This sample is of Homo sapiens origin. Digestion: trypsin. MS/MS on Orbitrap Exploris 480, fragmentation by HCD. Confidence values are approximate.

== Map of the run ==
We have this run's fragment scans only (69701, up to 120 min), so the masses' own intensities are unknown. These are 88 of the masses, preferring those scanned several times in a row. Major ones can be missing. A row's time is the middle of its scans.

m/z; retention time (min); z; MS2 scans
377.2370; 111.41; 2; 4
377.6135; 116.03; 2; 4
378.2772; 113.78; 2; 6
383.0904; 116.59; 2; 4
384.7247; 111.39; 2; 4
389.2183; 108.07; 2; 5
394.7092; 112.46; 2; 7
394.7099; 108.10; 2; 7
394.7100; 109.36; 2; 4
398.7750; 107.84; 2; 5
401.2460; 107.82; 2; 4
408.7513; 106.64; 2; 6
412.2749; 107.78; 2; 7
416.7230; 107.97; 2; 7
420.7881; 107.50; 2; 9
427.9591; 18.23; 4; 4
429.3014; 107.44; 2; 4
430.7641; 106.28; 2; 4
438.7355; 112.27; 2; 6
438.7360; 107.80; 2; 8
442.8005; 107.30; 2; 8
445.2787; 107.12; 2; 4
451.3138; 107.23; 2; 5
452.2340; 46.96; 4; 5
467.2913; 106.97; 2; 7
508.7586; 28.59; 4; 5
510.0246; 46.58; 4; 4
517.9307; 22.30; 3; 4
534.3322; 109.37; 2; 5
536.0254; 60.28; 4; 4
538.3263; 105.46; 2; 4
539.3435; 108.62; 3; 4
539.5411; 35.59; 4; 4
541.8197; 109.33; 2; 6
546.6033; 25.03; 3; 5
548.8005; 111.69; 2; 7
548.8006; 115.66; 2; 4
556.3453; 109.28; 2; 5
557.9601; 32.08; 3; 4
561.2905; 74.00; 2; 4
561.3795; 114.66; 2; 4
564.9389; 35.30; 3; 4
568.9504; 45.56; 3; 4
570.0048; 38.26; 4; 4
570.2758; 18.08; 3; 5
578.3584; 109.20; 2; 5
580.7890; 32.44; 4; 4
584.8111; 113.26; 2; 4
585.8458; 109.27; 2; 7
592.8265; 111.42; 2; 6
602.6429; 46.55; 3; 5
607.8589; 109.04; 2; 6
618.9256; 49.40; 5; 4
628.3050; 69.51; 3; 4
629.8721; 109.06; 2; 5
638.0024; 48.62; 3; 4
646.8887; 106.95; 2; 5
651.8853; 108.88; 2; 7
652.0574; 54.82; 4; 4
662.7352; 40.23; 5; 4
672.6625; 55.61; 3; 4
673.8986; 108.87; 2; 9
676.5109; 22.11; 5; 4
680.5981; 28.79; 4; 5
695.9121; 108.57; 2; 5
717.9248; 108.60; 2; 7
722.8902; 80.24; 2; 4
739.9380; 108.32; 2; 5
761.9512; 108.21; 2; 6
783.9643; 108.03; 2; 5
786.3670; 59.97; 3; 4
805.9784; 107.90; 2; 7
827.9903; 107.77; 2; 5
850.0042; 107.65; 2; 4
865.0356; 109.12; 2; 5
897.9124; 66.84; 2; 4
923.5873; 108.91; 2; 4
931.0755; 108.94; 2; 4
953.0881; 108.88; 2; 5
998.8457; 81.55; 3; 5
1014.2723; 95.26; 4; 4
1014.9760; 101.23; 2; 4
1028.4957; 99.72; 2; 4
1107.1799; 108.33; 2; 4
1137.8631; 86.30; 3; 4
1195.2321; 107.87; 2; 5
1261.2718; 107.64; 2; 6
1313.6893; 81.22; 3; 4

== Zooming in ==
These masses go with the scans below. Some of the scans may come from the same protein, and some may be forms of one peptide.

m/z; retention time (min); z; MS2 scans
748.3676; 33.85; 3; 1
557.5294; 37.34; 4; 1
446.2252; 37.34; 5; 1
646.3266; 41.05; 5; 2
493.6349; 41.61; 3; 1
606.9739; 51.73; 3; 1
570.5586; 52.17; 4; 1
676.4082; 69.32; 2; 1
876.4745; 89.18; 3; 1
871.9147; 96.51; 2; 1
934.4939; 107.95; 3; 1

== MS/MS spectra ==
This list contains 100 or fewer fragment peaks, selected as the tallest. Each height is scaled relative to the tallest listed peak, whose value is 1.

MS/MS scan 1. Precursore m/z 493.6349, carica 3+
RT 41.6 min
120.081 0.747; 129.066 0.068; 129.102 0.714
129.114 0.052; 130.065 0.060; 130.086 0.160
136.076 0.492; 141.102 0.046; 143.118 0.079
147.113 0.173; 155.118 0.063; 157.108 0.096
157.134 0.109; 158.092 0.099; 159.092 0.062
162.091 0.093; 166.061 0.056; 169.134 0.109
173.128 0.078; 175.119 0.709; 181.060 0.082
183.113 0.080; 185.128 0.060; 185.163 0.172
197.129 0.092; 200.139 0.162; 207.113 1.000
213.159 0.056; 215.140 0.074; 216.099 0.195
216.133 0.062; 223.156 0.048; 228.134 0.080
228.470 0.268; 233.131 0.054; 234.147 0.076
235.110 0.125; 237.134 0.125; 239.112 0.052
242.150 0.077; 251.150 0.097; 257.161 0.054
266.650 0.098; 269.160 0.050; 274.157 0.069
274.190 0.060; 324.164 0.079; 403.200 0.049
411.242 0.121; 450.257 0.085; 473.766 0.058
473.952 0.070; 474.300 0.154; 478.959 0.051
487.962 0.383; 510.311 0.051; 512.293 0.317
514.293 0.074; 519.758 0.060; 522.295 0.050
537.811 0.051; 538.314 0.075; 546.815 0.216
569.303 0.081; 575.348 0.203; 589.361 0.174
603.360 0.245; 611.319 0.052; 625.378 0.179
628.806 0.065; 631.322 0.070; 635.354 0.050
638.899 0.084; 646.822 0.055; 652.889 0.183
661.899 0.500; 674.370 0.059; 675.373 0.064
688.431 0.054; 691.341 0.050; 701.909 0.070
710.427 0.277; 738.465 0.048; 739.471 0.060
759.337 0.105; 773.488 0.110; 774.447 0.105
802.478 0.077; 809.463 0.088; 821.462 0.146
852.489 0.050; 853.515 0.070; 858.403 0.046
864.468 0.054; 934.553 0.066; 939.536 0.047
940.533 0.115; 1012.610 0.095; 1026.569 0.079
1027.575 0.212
Marked peaks:
y1: 175.119
y2: 274.190
y4: 474.300
y5: 575.348
y6: 688.431
y7: 802.478
y9: 1012.610
y12(2+): 661.899
b4(2+): 234.147
b10(2+): 546.815
b11(2+): 603.360
b12(2+): 652.889
y1-H2O: 157.108
y1-NH3: 158.092
y2-NH3: 257.161
b2-NH3: 237.134
b4-NH3: 450.257
b5-NH3(2+): 274.157
b7-NH3: 774.447
b10-H2O(2+): 537.811
b10-NH3(2+): 538.314
a1: 129.114
parent-NH3(3+): 487.962
Peptide candidates:
1. RPGRPLNITSLVR (0.99)
Protein: E3 SUMO-protein ligase PIAS2 (PIAS2, O75928)
Probable second peptide in the scan: SFSQSSNLITHVR (3+), giving y4 512.293, y5 625.378, y6 738.465, y8 939.536, y9 1026.569

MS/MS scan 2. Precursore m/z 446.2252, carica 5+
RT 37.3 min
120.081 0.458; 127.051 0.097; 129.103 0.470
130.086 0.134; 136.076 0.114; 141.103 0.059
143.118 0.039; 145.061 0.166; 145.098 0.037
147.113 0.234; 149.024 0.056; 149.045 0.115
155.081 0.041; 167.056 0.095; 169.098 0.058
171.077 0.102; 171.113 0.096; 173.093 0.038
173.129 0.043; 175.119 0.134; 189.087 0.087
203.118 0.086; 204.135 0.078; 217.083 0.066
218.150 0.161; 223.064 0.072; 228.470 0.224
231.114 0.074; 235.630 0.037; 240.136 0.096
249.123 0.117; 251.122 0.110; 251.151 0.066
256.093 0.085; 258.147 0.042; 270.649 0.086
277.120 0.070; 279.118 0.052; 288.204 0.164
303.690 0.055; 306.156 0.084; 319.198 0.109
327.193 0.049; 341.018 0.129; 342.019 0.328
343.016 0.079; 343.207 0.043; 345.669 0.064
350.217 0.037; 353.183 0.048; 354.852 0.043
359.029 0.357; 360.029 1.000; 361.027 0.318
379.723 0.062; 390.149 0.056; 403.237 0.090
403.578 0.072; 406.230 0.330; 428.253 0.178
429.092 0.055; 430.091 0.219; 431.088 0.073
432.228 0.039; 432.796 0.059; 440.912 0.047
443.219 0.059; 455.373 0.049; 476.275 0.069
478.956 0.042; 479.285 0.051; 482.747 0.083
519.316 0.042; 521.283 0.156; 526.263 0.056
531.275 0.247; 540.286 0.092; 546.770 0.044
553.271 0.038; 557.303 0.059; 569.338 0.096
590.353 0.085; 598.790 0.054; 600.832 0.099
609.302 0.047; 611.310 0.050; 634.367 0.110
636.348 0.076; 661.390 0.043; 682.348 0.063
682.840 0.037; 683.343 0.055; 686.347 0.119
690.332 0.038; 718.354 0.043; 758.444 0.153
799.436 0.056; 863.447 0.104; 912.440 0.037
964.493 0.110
Marked peaks:
y1: 147.113
y2: 218.150
y3: 319.198
y4: 406.230
y5: 519.316
y6: 590.353
y7: 661.390
y8: 758.444
y8(2+): 379.723
y12(2+): 600.832
y13(2+): 636.348
b2: 145.061
y1-H2O: 129.103
y1-NH3: 130.086
b2-H2O: 127.051
b3-H2O: 256.093
int APA: 240.136
int PAH: 306.156
int PAHH: 443.219
int PAHHPA: 611.310
F immonium: 120.081
Peptide candidates:
1. GSEFMFEKAPAHHPAAISTAK (0.99)
Protein: RRP12-like protein (RRP12, Q5JTH9)
Probable second peptide in the scan: RTLEGELHDLR (3+), giving y1 175.119, y2 288.204, y4 540.286, b5 557.303, b6 686.347, b7 799.436

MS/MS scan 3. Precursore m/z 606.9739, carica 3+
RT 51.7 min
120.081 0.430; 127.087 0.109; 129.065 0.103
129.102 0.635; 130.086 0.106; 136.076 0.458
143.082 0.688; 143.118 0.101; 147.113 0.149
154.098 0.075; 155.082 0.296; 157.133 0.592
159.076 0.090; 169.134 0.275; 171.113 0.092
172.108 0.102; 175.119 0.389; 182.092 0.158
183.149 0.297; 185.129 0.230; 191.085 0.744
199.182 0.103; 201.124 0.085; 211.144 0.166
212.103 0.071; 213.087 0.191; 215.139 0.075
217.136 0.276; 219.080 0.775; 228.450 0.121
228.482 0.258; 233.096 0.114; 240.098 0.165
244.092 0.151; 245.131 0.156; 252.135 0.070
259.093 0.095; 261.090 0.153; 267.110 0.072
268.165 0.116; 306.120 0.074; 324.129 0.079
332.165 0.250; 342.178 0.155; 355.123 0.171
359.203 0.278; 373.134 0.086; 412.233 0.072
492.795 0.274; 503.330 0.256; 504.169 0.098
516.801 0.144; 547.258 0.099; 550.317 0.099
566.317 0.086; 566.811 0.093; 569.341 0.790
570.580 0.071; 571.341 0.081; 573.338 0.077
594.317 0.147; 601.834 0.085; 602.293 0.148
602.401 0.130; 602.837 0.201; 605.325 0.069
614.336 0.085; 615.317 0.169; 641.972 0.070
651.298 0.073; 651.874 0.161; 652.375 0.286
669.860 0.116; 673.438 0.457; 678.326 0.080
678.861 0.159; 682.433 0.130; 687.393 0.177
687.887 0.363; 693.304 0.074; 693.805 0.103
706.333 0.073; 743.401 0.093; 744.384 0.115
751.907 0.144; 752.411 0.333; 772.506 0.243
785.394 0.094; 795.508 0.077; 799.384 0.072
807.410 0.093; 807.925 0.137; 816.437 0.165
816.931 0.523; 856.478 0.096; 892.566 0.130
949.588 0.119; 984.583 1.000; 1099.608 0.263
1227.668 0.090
Marked peaks:
y1: 147.113
y4: 503.330
y5: 602.401
y6: 673.438
y7: 772.506
y9: 984.583
y9(2+): 492.795
y10: 1099.608
y11: 1227.668
y11(2+): 614.336
y12(2+): 678.861
y13(2+): 744.384
b2: 219.080
b3: 332.165
y1-H2O: 129.102
y1-NH3: 130.086
y11-H2O(2+): 605.325
y12-H2O(2+): 669.860
a2: 191.085
int EQD-H2O: 355.123
int EQD: 373.134
Peptide candidates:
1. SMLMEQDPDVAVTVRK (0.99)
Protein: Nucleolar complex protein 3 homolog (NOC3L, Q8WTT2)
Probable second peptide in the scan: QAILGEHPSSFRHDGYGSHGPLLPLPSR (5+), giving y1 175.119, y3 359.203, y5 569.341, y7 795.508, y8 892.566, y9 949.588

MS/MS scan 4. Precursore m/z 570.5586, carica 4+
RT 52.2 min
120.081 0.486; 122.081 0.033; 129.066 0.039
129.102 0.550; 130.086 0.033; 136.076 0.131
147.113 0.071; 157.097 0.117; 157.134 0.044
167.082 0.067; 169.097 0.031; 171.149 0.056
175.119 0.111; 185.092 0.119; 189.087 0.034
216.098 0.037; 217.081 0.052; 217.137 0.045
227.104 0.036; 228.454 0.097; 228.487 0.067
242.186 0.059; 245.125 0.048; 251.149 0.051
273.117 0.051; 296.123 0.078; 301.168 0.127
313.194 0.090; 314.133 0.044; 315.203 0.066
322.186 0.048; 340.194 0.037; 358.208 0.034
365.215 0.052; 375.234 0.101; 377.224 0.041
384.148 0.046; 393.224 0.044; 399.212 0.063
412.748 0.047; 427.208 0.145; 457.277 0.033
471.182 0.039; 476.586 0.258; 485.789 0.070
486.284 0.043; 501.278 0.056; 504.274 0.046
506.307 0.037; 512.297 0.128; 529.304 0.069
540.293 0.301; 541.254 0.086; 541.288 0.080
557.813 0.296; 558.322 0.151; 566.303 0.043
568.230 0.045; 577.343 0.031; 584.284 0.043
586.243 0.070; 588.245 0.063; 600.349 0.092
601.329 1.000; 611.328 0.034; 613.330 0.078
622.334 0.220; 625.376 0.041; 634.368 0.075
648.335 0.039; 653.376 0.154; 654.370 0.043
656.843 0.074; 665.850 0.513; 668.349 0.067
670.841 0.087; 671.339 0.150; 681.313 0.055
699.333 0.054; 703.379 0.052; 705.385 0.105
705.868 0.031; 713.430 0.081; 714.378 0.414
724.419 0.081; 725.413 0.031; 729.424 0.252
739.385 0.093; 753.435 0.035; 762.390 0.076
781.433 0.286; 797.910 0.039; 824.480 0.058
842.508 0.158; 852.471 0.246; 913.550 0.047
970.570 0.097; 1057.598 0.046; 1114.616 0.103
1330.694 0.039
Marked peaks:
y1: 175.119
y3: 375.234
y4: 504.274
y5: 601.329
y5(2+): 301.168
y6: 729.424
y6(2+): 365.215
y7: 842.508
y8: 913.550
y8(2+): 457.277
y9: 970.570
y9(2+): 485.789
y10: 1057.598
y10(2+): 529.304
y11: 1114.616
y11(2+): 557.813
y12(2+): 622.334
y13: 1330.694
y13(2+): 665.850
y14(2+): 714.378
y14(3+): 476.586
b4: 427.208
b5: 540.293
b6: 653.376
b7: 724.419
b8: 781.433
b9: 852.471
y2-NH3: 245.125
y3-NH3: 358.208
y7-H2O(2+): 412.748
y12-H2O(2+): 613.330
y13-H2O(2+): 656.843
y14-NH3(2+): 705.868
a4: 399.212
a5: 512.297
a8: 753.435
a9: 824.480
parent-NH3(4+): 566.303
int AG: 129.066
int PS-CO: 157.097
int PS-H2O: 167.082
int AP: 169.097
int PS: 185.092
int SE-CO: 189.087
int SGA: 216.098
int SE: 217.081
int PE: 227.104
int LK: 242.186
int HL: 251.149
int GSGA: 273.117
int PSE-H2O: 296.123
int PSE: 314.133
int AHL: 322.186
int AAHL: 393.224
F immonium: 120.081
Peptide candidates:
1. FAAHLIAGAPSEGSGALKPELSR (0.99)
Protein: Nucleolar complex protein 3 homolog (NOC3L, Q8WTT2)

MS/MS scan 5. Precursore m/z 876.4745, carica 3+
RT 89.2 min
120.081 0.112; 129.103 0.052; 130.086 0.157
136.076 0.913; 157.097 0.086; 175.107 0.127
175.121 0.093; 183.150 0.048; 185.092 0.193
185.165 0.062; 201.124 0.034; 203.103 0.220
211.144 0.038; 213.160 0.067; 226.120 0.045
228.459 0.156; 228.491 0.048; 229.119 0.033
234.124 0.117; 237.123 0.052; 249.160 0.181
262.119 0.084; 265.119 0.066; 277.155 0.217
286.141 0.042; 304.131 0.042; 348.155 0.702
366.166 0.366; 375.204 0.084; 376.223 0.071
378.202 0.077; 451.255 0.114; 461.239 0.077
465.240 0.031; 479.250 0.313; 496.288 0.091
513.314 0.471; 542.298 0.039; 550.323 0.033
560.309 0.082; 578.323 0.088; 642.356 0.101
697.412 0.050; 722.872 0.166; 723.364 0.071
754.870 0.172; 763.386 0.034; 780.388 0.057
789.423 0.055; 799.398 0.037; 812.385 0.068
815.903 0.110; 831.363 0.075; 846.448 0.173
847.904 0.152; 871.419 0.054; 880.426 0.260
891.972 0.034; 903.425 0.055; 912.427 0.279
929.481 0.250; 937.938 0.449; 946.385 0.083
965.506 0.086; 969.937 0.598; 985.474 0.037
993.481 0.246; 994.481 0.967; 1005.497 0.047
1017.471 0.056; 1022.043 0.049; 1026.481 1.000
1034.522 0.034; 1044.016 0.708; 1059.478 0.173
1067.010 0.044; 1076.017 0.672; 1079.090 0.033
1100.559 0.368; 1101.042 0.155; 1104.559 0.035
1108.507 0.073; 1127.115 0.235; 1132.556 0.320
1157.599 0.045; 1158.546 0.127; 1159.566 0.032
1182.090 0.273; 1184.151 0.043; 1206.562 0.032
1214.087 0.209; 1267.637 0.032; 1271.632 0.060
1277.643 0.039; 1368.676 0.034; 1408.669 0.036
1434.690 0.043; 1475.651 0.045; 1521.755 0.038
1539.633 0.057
Marked peaks:
y1: 175.121
y6: 697.412
y17(2+): 891.972
y18(2+): 965.506
y19(2+): 1022.043
y21(2+): 1127.115
b2: 262.119
b3: 375.204
a2: 234.124
F immonium: 120.081
Y immonium: 136.076
Peptide candidates:
1. NFLPILFNLYGQPVAAGDTPAPRR (0.90)
Protein: RRP12-like protein (RRP12, Q5JTH9)
Probable second peptide in the scan: TTYLVLDEADRMLDM(ox)GFEPQIR (3+), giving b2 203.103, b3 366.166, b4 479.250, y4 513.314, b5 578.323, y5 642.356, y6 789.423, y7 846.448, y8 993.481, y9 1108.507, b11 1277.643

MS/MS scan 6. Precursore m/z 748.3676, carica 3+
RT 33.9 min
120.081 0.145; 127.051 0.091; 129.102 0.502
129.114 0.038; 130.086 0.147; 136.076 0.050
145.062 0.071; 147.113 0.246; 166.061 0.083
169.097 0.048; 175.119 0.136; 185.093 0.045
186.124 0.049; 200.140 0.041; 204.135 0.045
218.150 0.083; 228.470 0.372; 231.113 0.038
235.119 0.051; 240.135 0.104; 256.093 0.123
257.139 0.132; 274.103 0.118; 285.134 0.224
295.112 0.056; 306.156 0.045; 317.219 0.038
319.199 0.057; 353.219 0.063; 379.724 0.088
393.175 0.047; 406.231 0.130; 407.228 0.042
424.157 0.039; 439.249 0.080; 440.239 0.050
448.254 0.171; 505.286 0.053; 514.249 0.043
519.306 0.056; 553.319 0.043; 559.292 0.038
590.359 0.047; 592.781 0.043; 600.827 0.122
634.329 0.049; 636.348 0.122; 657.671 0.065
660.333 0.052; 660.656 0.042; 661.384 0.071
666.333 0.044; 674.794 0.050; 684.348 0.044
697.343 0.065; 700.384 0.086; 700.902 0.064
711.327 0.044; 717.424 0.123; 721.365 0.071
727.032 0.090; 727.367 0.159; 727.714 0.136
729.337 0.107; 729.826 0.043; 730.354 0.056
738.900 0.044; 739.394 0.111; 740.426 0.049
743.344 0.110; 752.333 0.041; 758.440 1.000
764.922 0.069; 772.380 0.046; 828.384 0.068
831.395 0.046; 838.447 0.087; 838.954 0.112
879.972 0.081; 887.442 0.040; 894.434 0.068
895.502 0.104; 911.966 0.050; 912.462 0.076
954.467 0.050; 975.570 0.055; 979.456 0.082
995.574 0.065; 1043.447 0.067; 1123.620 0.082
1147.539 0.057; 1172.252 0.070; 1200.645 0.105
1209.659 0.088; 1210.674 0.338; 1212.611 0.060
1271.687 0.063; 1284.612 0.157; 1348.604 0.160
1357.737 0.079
Relative to scan 2, the neutral mass is about 15.99 Da heavier. Shared peaks include scan 2's y4, y5, y6, y7, y8, y8(2+), y12(2+) and y13(2+).
Marked peaks:
y1: 147.113
y2: 218.150
y3: 319.199
y4: 406.231
y5: 519.306
y6: 590.359
y7: 661.384
y8: 758.440
y8(2+): 379.724
y9: 895.502
y9(2+): 448.254
y12: 1200.645
y12(2+): 600.827
y13: 1271.687
y13(2+): 636.348
y14(2+): 700.384
y15(2+): 764.922
y16(2+): 838.447
y17(2+): 911.966
b2: 145.062
b3: 274.103
b9: 1043.447
b12: 1348.604
b12(2+): 674.794
b13(2+): 743.344
y1-H2O: 129.102
y1-NH3: 130.086
y2-H2O: 200.140
y8-H2O: 740.426
y9-H2O(2+): 439.249
y17-CH4SO(2+): 879.972
b2-H2O: 127.051
b3-H2O: 256.093
b9-CH4SO: 979.456
b11-CH4SO: 1147.539
parent-CH4SO(3+): 727.032
int AP: 169.097
int HP: 235.119
int APA: 240.135
int FM(ox): 295.112
int PAH: 306.156
int PAAI: 353.219
F immonium: 120.081
parent-CH4SO(3+) isotope: 727.367
y16(2+) isotope: 838.954
y17(2+) isotope: 912.462
Peptide candidates:
1. GSEFM(ox)FEKAPAHHPAAISTAK (0.99)
Protein: RRP12-like protein (RRP12, Q5JTH9)

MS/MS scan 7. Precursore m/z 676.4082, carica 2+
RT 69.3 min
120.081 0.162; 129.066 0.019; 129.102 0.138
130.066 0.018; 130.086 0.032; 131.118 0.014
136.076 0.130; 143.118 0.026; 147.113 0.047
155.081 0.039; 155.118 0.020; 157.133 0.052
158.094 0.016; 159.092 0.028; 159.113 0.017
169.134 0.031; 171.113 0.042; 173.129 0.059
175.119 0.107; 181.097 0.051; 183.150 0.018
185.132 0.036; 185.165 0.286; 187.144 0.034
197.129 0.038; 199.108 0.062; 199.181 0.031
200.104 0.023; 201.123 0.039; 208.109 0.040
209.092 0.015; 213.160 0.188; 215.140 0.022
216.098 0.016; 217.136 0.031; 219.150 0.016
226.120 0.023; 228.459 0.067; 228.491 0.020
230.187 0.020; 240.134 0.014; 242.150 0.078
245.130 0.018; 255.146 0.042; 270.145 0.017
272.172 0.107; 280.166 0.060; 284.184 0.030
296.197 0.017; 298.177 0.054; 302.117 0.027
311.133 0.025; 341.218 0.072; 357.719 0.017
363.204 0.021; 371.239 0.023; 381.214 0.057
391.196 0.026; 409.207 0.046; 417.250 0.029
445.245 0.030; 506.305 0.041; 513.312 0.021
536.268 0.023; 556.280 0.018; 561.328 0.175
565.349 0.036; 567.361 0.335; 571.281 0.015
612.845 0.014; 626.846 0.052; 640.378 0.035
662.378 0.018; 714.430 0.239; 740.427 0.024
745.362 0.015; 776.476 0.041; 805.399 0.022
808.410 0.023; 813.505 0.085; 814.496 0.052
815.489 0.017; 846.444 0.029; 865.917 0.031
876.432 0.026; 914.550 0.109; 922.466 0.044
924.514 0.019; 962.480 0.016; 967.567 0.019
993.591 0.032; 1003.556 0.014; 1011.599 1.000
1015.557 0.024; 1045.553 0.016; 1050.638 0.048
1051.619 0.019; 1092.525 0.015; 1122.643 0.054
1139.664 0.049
Marked peaks:
y1: 175.119
y2: 272.172
y3: 371.239
y5: 567.361
y6: 714.430
y6(2+): 357.719
y7: 813.505
y8: 914.550
y9: 1011.599
y9(2+): 506.305
y10: 1139.664
b2: 213.160
b3: 341.218
y1-NH3: 158.094
y2-NH3: 255.146
y9-H2O: 993.591
y10-H2O(2+): 561.328
a2: 185.165
int PV-CO: 169.134
int PT-CO: 171.113
int TV-CO: 173.129
int PT-H2O: 181.097
int PV: 197.129
int PT: 199.108
int TV: 201.123
int QP: 226.120
int LQ: 242.150
int FP: 245.130
int PTV-H2O: 280.166
int PVV: 296.197
int PTV: 298.177
int PTVF: 445.245
F immonium: 120.081
Peptide candidates:
1. VLQPTVFPVVPR (0.99)
Protein: Long-chain-fatty-acid--CoA ligase 1 (ACSL1, P33121)

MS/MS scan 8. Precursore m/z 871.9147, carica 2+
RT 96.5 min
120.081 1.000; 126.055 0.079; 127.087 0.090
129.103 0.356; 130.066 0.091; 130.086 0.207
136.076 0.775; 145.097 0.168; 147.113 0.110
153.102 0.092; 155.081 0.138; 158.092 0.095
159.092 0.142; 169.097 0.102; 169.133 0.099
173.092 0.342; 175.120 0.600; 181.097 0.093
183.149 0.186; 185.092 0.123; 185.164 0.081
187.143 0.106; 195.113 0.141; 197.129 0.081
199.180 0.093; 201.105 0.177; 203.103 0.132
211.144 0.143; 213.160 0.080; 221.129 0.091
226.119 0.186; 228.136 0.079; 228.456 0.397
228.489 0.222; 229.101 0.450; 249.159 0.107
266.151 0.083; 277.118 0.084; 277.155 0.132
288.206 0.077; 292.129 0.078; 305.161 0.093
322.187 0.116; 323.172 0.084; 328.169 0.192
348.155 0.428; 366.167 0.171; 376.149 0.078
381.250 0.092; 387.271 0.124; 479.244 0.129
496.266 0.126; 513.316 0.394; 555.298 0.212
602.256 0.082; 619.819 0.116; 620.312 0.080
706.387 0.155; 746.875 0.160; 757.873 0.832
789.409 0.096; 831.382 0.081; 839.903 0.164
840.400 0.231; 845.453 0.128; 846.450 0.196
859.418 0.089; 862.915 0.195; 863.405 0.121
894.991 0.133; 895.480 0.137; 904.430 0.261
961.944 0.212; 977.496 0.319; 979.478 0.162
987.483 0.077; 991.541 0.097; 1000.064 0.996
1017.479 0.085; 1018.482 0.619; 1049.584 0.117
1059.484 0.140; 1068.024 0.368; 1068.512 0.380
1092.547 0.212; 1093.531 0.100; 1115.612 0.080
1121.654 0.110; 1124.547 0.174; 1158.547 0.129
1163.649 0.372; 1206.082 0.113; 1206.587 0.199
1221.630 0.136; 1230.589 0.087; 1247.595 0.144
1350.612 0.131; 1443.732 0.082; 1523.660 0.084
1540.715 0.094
Marked peaks:
y1: 175.120
y2: 322.187
y7: 840.400
y9(2+): 555.298
y10(2+): 619.819
y12(2+): 757.873
b3: 376.149
y1-NH3: 158.092
y2-NH3: 305.161
y8-NH3: 979.478
y9-NH3: 1092.547
a3: 348.155
parent-H2O(2+): 862.915
parent-NH3(2+): 863.405
F immonium: 120.081
Peptide candidates:
1. (ac)-ADFEELRNMVSSFR (0.99)
Protein: E3 SUMO-protein ligase PIAS2 (PIAS2, O75928)

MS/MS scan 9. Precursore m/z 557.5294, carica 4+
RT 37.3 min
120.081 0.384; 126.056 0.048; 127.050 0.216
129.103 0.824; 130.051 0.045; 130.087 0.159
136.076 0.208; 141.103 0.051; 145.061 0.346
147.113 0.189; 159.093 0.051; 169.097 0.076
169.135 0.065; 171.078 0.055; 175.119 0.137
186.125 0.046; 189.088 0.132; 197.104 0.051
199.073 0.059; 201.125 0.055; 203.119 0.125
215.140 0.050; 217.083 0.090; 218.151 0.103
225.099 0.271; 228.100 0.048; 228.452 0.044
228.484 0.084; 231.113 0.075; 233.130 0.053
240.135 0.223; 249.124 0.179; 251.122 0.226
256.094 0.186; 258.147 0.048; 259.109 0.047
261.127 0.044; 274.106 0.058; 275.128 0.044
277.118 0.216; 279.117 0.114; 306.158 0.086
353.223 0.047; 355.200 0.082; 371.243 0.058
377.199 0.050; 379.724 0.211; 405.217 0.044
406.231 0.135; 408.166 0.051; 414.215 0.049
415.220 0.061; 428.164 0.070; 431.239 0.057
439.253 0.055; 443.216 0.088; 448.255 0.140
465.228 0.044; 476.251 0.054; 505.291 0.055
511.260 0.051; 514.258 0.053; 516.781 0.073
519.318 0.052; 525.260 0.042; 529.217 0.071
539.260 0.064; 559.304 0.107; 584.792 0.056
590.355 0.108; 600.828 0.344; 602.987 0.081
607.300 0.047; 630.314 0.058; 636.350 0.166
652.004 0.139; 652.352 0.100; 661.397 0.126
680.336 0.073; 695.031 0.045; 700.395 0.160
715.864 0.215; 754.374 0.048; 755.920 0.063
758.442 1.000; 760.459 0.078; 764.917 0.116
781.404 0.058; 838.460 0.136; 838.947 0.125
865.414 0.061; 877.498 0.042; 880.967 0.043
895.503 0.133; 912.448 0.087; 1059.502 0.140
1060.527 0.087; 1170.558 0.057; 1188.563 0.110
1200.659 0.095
The same neutral mass as scan 2, in a different charge state and at about the same time. Shared peaks include that scan's y4, y5, y6, y7, y8, y8(2+), y12(2+) and y13(2+).
Marked peaks:
y1: 147.113
y2: 218.151
y4: 406.231
y5: 519.318
y6: 590.355
y7: 661.397
y8: 758.442
y8(2+): 379.724
y9: 895.503
y9(2+): 448.255
y10(2+): 516.781
y12: 1200.659
y12(2+): 600.828
y13(2+): 636.350
y14(2+): 700.395
y15(2+): 764.917
y16(2+): 838.460
y16(3+): 559.304
y17(3+): 602.987
y18(3+): 652.004
y19(3+): 695.031
b2: 145.061
b3: 274.106
y1-H2O: 129.103
y1-NH3: 130.087
y2-NH3: 201.125
y9-H2O: 877.498
y9-H2O(2+): 439.253
y15-H2O(2+): 755.920
b2-H2O: 127.050
b3-H2O: 256.094
int AP-CO: 141.103
int AP: 169.097
int ST-H2O: 171.078
int ST: 189.088
int SE-H2O: 199.073
int SE: 217.083
int APA: 240.135
int EF-CO: 249.124
int FM-CO: 251.122
int EK: 258.147
int EF-H2O: 259.109
int HH: 275.128
int EF: 277.118
int FM: 279.117
int PAH: 306.158
int FEK: 405.217
int PAHH: 443.216
int FEKA: 476.251
F immonium: 120.081
Peptide candidates:
1. GSEFMFEKAPAHHPAAISTAK (0.99)
Protein: RRP12-like protein (RRP12, Q5JTH9)

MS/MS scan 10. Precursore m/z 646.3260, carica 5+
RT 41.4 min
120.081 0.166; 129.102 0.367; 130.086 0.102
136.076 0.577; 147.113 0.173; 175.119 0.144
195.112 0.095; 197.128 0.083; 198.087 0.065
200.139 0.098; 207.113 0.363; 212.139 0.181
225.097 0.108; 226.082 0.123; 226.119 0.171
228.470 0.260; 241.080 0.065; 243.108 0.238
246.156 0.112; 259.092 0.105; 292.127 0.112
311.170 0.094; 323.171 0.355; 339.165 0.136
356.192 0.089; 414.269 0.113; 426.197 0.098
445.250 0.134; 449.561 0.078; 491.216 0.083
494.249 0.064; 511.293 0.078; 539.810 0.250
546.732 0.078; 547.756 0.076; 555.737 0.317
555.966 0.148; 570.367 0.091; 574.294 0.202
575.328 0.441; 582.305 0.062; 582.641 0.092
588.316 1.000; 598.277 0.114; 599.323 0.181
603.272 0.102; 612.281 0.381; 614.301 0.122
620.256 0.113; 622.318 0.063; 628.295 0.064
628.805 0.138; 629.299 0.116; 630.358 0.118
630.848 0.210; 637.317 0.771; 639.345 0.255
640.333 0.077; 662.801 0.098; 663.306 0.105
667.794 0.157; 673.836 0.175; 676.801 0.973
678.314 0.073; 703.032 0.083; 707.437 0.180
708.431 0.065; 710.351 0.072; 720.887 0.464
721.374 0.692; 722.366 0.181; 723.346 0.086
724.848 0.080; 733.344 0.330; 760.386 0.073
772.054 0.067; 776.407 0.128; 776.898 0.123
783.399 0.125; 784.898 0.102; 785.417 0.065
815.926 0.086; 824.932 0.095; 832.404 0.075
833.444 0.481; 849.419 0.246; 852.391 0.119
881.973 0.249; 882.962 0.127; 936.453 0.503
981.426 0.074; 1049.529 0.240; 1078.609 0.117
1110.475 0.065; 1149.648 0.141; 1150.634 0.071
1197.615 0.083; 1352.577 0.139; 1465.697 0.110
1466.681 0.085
Marked peaks:
y1: 147.113
y4: 414.269
y5: 570.367
y6: 707.437
y10(2+): 511.293
y11: 1078.609
y11(2+): 539.810
y12: 1149.648
y12(2+): 575.328
y14(2+): 720.887
y16(2+): 833.444
y16(3+): 555.966
y17(2+): 881.973
y17(3+): 588.316
b6: 723.346
b7: 852.391
b8: 981.426
b8(2+): 491.216
b9: 1110.475
b9(2+): 555.737
b10(2+): 612.281
b11: 1352.577
b11(2+): 676.801
b12: 1465.697
b12(2+): 733.344
y1-H2O: 129.102
y1-NH3: 130.086
y2-H2O: 200.139
y13-H2O(2+): 630.358
y13-NH3(2+): 630.848
y15-NH3(2+): 776.407
y16-NH3(2+): 824.932
b9-H2O(2+): 546.732
b10-H2O(2+): 603.272
b11-H2O(2+): 667.794
int PP: 195.112
int PV: 197.128
int PQ: 226.119
int EE-H2O: 241.080
int EE: 259.092
int QY: 292.127
int PPQ: 323.171
Y immonium: 136.076
Peptide candidates:
1. HQKEAEEEELEIPPQYQAGGSGIHRPVAK (0.99)
Protein: RRP12-like protein (RRP12, Q5JTH9)

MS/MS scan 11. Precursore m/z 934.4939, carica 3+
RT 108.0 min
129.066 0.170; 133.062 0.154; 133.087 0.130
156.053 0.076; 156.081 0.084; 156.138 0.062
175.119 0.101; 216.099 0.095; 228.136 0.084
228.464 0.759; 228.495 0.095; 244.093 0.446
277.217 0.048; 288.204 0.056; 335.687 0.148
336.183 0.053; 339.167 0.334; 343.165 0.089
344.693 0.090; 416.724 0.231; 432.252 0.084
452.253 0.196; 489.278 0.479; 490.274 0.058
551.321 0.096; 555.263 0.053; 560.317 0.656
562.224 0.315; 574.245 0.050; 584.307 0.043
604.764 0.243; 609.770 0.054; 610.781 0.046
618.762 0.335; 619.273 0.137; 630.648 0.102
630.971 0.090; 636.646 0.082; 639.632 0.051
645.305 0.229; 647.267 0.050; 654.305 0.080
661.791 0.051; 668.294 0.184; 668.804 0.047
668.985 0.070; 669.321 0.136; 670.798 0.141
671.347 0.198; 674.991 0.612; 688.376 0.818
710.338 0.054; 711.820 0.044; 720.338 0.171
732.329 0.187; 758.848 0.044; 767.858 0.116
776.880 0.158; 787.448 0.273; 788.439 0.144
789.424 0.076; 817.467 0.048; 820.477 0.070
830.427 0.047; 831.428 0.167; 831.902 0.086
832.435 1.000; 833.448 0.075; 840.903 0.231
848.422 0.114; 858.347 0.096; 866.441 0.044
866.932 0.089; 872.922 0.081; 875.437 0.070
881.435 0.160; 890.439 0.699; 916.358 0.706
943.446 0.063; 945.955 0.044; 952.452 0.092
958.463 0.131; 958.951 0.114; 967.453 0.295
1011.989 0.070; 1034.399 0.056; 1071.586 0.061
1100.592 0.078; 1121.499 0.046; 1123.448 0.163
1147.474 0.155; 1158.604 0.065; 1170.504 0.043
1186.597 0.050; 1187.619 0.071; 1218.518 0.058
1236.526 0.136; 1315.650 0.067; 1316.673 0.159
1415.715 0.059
Marked peaks: nothing assigned
Peptide candidates: no peptide assigned

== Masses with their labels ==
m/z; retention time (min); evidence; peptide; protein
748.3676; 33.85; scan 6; GSEFM(ox)FEKAPAHHPAAISTAK; RRP12
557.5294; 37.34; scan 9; GSEFMFEKAPAHHPAAISTAK; RRP12
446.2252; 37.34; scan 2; GSEFMFEKAPAHHPAAISTAK; RRP12
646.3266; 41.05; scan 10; HQKEAEEEELEIPPQYQAGGSGIHRPVAK; RRP12
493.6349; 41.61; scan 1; RPGRPLNITSLVR; PIAS2
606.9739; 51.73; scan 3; SMLMEQDPDVAVTVRK; NOC3L
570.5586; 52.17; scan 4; FAAHLIAGAPSEGSGALKPELSR; NOC3L
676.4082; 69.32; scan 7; VLQPTVFPVVPR; ACSL1
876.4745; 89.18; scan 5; NFLPILFNLYGQPVAAGDTPAPRR; RRP12
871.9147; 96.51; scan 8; (ac)-ADFEELRNMVSSFR; PIAS2
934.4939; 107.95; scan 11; unlabelled; -

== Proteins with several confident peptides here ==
- Scans 1 and 8: 2 peptides of E3 SUMO-protein ligase PIAS2 (PIAS2, O75928). These scans cover residues 2-15 and 256-268 of its 621 residues.
- Scans 2, 5, 6, 9 and 10: 3 peptides of RRP12-like protein (RRP12, Q5JTH9). These scans cover residues 266-286, 688-711 and 1197-1225 of its 1297 residues.
- Scans 3 and 4: 2 peptides of Nucleolar complex protein 3 homolog (NOC3L, Q8WTT2). These scans cover residues 241-256 and 707-729 of its 800 residues.